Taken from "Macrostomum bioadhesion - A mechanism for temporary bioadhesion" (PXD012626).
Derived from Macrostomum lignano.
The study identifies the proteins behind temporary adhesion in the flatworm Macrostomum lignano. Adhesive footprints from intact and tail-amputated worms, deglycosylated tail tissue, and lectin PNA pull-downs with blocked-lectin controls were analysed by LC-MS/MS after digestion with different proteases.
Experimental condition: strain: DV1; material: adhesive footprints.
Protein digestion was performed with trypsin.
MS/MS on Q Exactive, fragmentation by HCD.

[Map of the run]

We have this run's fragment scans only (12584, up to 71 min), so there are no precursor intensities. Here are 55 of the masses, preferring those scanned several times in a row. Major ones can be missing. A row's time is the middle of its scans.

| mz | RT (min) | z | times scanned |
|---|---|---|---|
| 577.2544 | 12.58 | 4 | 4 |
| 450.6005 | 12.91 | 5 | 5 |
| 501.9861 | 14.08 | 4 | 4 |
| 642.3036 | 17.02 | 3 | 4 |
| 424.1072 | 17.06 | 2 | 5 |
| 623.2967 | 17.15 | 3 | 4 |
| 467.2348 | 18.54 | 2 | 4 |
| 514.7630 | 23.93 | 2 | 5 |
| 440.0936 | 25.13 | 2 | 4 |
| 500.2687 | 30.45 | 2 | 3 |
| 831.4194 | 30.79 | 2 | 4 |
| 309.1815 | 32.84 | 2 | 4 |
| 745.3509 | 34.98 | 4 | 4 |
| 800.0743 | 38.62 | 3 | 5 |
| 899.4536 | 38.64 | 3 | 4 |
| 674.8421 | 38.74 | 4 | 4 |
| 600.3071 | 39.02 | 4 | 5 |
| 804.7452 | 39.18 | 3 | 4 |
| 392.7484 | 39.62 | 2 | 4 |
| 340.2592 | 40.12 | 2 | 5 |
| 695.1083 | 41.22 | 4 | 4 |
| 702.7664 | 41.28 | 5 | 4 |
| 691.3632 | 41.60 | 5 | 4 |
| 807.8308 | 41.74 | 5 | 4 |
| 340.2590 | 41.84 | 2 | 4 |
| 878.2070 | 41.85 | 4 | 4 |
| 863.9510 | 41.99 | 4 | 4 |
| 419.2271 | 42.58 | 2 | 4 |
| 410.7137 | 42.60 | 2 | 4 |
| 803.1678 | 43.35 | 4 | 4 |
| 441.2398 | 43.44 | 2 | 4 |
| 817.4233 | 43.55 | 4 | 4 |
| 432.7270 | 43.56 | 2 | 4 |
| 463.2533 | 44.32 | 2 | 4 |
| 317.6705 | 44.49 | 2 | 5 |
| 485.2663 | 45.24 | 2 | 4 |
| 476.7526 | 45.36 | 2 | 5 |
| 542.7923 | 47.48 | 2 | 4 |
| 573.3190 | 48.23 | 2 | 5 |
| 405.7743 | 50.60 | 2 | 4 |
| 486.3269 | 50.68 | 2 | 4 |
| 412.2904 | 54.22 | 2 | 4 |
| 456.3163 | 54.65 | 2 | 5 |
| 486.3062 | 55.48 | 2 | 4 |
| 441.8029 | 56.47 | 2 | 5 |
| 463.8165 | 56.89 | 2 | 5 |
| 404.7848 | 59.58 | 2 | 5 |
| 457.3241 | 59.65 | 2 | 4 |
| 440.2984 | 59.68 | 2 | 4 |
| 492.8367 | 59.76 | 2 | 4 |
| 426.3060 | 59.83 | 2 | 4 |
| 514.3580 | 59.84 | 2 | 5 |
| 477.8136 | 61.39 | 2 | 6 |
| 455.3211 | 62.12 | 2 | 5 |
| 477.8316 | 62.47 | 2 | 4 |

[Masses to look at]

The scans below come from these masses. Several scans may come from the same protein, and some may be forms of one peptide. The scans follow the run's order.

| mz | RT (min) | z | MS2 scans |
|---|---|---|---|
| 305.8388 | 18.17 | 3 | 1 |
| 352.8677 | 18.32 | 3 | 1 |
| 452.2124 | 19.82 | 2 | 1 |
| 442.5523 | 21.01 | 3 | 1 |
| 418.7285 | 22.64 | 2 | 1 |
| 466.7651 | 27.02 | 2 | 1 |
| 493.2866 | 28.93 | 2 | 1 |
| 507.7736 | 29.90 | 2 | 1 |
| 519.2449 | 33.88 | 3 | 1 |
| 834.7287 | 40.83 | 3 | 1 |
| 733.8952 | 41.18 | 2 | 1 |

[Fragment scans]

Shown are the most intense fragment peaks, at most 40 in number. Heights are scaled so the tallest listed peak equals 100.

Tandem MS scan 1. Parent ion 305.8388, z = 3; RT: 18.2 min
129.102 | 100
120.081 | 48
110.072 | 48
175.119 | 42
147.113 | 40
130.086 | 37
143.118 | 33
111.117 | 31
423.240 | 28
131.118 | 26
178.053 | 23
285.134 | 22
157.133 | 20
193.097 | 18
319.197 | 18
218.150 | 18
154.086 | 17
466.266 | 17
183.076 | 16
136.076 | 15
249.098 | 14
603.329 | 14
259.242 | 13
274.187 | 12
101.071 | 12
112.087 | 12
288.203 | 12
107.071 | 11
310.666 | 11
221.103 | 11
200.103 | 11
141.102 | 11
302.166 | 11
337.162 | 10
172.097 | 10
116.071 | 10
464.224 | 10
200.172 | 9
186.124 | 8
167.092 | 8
Assignments: 147.113 y_1 +K, 218.150 y_2 +A, 319.197 y_3 +T, 466.266 y_4 +F, 603.329 y_5 +H, 302.166 y_5^2+, 129.102 y_1-H2O, 130.086 y_1-NH3, 157.133 a_2, 337.162 int(AQH), 101.071 Q immonium, 110.072 H immonium, 120.081 F immonium
Plausible peptides:
* LAQHFTAK	0.90
Protein: Fucolectin tachylectin-4 pentraxin-1 domain-containing protein (BOX15_Mlig000828g6, A0A267FPF7)

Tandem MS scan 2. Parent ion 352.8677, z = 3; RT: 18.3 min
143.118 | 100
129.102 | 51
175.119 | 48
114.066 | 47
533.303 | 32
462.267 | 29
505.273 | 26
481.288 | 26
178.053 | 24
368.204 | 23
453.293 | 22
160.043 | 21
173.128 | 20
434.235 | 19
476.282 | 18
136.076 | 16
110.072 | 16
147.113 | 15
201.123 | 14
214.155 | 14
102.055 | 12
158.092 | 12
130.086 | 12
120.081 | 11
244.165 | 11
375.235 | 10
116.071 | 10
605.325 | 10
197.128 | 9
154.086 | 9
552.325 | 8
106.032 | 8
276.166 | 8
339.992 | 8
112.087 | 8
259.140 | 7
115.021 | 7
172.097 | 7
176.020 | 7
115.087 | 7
Assignments: 175.119 y_1 +R, 276.166 y_2 +T, 434.235 y_4 +SA, 505.273 y_5 +A, 368.204 b_3 +RPN, 481.288 b_4 +L, 552.325 b_5 +A, 158.092 y_1-NH3, 259.140 y_2-NH3, 453.293 a_4, 112.087 R-NH3 immonium
Plausible peptides:
* RPNLAASATR	0.99
Protein: Pulmonary surfactant-associated protein B (BOX15_Mlig011638g1, A0A267FH96)

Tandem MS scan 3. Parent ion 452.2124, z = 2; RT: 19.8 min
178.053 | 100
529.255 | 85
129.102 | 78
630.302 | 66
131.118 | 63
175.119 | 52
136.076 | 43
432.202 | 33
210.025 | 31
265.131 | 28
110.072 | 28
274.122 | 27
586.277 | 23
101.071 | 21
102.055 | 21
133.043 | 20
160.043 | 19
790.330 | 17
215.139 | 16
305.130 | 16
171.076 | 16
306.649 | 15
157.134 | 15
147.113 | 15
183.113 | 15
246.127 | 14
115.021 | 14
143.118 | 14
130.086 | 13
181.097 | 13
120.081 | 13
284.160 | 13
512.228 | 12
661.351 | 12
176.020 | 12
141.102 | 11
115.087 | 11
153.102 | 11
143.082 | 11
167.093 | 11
Assignments: 175.119 y_1 +R, 432.202 y_3 +PC[Carbamidomethyl], 529.255 y_4 +P, 265.131 y_4^2+, 630.302 y_5 +T, 790.330 y_6 +C[Carbamidomethyl], 274.122 b_2 +LC[Carbamidomethyl], 512.228 y_4-NH3, 306.649 y_5-H2O^2+, 246.127 a_2, 133.043 C(cam) immonium
Plausible peptides:
* LC[Carbamidomethyl]TPPC[Carbamidomethyl]R	0.99
Protein: Fucolectin tachylectin-4 pentraxin-1 domain-containing protein (BOX15_Mlig000828g6, A0A267FPF7)

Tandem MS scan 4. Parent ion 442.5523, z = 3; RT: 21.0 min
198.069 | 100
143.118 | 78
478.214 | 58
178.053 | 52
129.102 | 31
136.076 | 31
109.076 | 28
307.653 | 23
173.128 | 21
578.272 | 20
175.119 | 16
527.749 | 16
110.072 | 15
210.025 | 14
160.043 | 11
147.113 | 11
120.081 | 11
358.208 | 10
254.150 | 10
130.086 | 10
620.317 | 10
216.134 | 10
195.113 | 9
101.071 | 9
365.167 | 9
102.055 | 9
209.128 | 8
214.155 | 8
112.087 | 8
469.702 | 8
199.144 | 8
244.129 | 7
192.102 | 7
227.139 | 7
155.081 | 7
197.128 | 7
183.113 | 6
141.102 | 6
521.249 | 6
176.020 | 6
Assignments: no ion series assigned
Plausible peptides: unidentified

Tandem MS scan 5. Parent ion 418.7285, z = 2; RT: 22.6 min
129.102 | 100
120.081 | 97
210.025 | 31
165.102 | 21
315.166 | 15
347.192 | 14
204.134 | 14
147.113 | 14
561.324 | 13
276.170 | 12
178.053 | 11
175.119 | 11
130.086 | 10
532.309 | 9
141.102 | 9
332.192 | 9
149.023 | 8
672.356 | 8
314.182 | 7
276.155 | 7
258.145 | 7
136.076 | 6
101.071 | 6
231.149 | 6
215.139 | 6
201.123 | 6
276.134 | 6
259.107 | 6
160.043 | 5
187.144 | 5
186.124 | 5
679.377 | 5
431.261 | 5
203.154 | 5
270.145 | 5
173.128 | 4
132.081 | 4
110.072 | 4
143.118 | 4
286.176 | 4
Assignments: 147.113 y_1 +K, 276.155 y_2 +E, 347.192 y_3 +A, 561.324 y_5 +TI, 276.134 b_2 +FQ, 129.102 y_1-H2O, 130.086 y_1-NH3, 258.145 y_2-H2O, 672.356 y_6-NH3, 259.107 b_2-NH3, 286.176 int(TIA), 101.071 Q immonium, 120.081 F immonium
Plausible peptides:
* FQTIAEK	0.98
Protein: 60S ribosomal protein L3 (BOX15_Mlig031719g1, A0A267GW04)

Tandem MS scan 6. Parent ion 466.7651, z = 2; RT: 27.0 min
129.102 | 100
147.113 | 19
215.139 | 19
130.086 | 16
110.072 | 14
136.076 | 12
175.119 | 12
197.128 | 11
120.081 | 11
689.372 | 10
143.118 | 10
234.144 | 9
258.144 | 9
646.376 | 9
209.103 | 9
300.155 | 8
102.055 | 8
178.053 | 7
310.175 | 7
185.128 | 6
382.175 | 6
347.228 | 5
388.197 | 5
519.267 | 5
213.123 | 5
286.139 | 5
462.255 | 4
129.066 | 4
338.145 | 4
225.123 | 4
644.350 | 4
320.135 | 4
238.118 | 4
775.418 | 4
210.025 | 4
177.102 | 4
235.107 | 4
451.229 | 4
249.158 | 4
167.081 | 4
Assignments: 147.113 y_1 +K, 310.175 y_2 +Y, 129.102 y_1-H2O, 130.086 y_1-NH3, 120.081 F immonium, 136.076 Y immonium
Plausible peptides:
* KAYFIYK	0.90
Protein: Protein virilizer (A0A1I8G339)

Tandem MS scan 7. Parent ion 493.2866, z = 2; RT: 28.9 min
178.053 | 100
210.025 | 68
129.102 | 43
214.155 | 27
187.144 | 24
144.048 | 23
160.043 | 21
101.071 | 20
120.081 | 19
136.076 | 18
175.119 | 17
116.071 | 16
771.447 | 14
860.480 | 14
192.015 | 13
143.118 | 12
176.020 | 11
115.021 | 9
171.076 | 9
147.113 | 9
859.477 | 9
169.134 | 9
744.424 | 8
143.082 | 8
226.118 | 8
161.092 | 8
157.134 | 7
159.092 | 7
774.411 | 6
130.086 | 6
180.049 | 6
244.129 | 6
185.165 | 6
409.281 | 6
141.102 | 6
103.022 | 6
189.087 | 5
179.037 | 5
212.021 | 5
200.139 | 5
Assignments: 147.113 y_1 +K, 744.424 y_6, 129.102 y_1-H2O, 130.086 y_1-NH3, 101.071 a_1, 214.155 a_2
Plausible peptides:
* [Carbamidomethyl]-AIEQINLK	0.40
* something unlisted	0.60
Protein: 60S ribosomal protein L3 (BOX15_Mlig031719g1, A0A267GW04), if the peptide is right

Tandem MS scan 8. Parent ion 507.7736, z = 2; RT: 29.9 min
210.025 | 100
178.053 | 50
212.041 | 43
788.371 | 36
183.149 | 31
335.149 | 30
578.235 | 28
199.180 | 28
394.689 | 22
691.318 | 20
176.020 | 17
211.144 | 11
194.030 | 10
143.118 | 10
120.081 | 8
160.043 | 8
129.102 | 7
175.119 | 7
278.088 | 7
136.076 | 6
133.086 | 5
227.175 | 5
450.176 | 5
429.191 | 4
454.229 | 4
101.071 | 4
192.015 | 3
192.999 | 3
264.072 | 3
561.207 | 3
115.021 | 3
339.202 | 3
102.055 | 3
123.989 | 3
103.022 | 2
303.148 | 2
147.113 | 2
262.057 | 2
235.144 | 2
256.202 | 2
Assignments: 175.119 y_1 +R, 335.149 y_2 +C[Carbamidomethyl], 450.176 y_3 +D, 578.235 y_4 +Q, 691.318 y_5 +L, 788.371 y_6 +P, 394.689 y_6^2+, 227.175 b_2 +LL, 561.207 y_4-NH3, 199.180 a_2, 339.202 int(PLQ), 454.229 int(PLQD), 101.071 Q immonium
Plausible peptides:
* LLPLQDC[Carbamidomethyl]R	0.99
Protein: Fucolectin tachylectin-4 pentraxin-1 domain-containing protein (BOX15_Mlig000828g6, A0A267FPF7)

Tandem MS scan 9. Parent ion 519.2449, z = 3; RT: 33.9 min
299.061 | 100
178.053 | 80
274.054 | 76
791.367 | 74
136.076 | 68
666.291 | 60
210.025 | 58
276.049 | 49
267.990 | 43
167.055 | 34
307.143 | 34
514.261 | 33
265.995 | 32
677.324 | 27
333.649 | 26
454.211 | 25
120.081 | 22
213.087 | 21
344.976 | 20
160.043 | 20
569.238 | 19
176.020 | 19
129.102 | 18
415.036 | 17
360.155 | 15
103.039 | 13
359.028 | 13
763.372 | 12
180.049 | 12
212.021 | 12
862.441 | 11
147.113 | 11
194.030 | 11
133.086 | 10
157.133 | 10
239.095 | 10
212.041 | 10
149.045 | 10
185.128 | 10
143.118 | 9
Assignments: 147.113 y_1 +K, 307.143 y_2 +C[Carbamidomethyl], 454.211 y_3 +F, 569.238 y_4 +D, 666.291 y_5 +P, 333.649 y_5^2+, 514.261 b_4, 677.324 b_5 +Y, 791.367 b_6 +N, 129.102 y_1-H2O, 763.372 a_6, 360.155 int(PDF), 120.081 F immonium, 136.076 Y immonium
Plausible peptides:
* DRELYNVPDFC[Carbamidomethyl]K	0.99
Protein: Protein virilizer (A0A1I8G339)

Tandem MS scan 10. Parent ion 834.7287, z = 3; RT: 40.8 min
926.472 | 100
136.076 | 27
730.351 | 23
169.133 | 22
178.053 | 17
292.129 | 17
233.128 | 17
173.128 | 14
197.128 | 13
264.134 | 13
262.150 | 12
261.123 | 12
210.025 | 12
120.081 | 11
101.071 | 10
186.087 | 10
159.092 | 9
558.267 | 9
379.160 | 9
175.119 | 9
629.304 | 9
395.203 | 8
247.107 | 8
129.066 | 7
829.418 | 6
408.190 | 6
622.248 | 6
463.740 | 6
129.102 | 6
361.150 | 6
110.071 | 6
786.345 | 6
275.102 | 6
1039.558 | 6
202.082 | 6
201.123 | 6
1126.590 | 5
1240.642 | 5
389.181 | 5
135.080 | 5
Assignments: 175.119 y_1 +R, 395.203 y_3 +GY, 558.267 y_4 +Y, 629.304 y_5 +A, 730.351 y_6 +T, 829.418 y_7 +V, 926.472 y_8 +P, 463.740 y_8^2+, 1039.558 y_9 +L, 1126.590 y_10 +S, 1240.642 y_11 +N, 292.129 b_2 +QY, 379.160 b_3 +S, 786.345 b_6 +PYF, 275.102 b_2-NH3, 361.150 b_3-H2O, 622.248 b_5-NH3, 101.071 a_1, 264.134 a_2, 129.066 int(GA), 169.133 int(PV-CO), 173.128 int(SL-CO), 186.087 int(GQ), 197.128 int(PV), 201.123 int(SL), 202.082 int(NS), 233.128 int(PY-CO), 261.123 int(PY), 408.190 int(PYF), 120.081 F immonium, 136.076 Y immonium
Plausible peptides:
* QYSPYFYGAGQNSLPVTAYGYR	0.99
Protein: Protein virilizer (A0A1I8G339)

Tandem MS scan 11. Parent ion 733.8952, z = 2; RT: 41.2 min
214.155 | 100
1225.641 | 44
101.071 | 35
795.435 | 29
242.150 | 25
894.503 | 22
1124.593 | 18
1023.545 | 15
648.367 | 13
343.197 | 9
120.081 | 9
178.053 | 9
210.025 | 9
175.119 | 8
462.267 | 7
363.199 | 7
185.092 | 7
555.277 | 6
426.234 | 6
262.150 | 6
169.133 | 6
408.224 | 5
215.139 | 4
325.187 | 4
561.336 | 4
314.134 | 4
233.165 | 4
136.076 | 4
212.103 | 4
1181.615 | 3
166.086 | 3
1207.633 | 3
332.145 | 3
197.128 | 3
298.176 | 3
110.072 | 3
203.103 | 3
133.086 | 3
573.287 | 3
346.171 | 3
Assignments: 175.119 y_1 +R, 262.150 y_2 +S, 363.199 y_3 +T, 462.267 y_4 +V, 561.336 y_5 +V, 648.367 y_6 +S, 795.435 y_7 +F, 894.503 y_8 +V, 1023.545 y_9 +E, 1124.593 y_10 +T, 1225.641 y_11 +T, 242.150 b_2 +[Carbamidomethyl]-AL, 343.197 b_3 +T, 573.287 b_5 +TE, 346.171 y_3-NH3, 1207.633 y_11-H2O, 325.187 b_3-H2O, 426.234 b_4-H2O, 555.277 b_5-H2O, 101.071 a_1, 214.155 a_2, 185.092 int(TT-H2O), 197.128 int(LT-H2O), 203.103 int(TT), 215.139 int(LT), 314.134 int(TTE-H2O), 332.145 int(TTE), 120.081 F immonium
Plausible peptides:
* [Carbamidomethyl]-ALTTEVFSVVTSR	0.60
* something unlisted	0.40
Protein: Protein virilizer (A0A1I8G339), if the peptide is right

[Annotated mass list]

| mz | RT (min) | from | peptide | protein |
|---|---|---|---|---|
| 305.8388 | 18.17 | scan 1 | LAQHFTAK | Fucolectin tachylectin-4 pentraxin-1 domain-containing protein (A0A267FPF7) |
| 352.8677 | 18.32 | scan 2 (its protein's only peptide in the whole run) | RPNLAASATR | Pulmonary surfactant-associated protein B (A0A267FH96) (rests on one peptide) |
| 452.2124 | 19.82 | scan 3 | LC[Carbamidomethyl]TPPC[Carbamidomethyl]R | Fucolectin tachylectin-4 pentraxin-1 domain-containing protein (A0A267FPF7) |
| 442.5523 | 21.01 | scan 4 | not assigned | - |
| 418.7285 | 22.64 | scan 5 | FQTIAEK | 60S ribosomal protein L3 (A0A267GW04) |
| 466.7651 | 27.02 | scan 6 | KAYFIYK | Protein virilizer (A0A1I8G339) |
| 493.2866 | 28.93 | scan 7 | [Carbamidomethyl]-AIEQINLK (only a guess) | 60S ribosomal protein L3 (A0A267GW04), if the peptide is right |
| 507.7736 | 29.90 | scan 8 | LLPLQDC[Carbamidomethyl]R | Fucolectin tachylectin-4 pentraxin-1 domain-containing protein (A0A267FPF7) |
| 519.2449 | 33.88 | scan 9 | DRELYNVPDFC[Carbamidomethyl]K | Protein virilizer (A0A1I8G339) |
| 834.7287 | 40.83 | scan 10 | QYSPYFYGAGQNSLPVTAYGYR | Protein virilizer (A0A1I8G339) |
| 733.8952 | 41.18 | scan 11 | [Carbamidomethyl]-ALTTEVFSVVTSR (uncertain) | Protein virilizer (A0A1I8G339), if the peptide is right |

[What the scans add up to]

- Scans 1, 3 and 8: 3 peptides of Fucolectin tachylectin-4 pentraxin-1 domain-containing protein (BOX15_Mlig000828g6, A0A267FPF7). These scans cover residues 220-226, 432-439 and 592-599 of its 826 residues.
- Scans 6, 9 and 10: 3 peptides of Protein virilizer (A0A1I8G339). These scans cover residues 104-110, 133-154 and 204-215 of its 325 residues. Scan 11 may belong here too.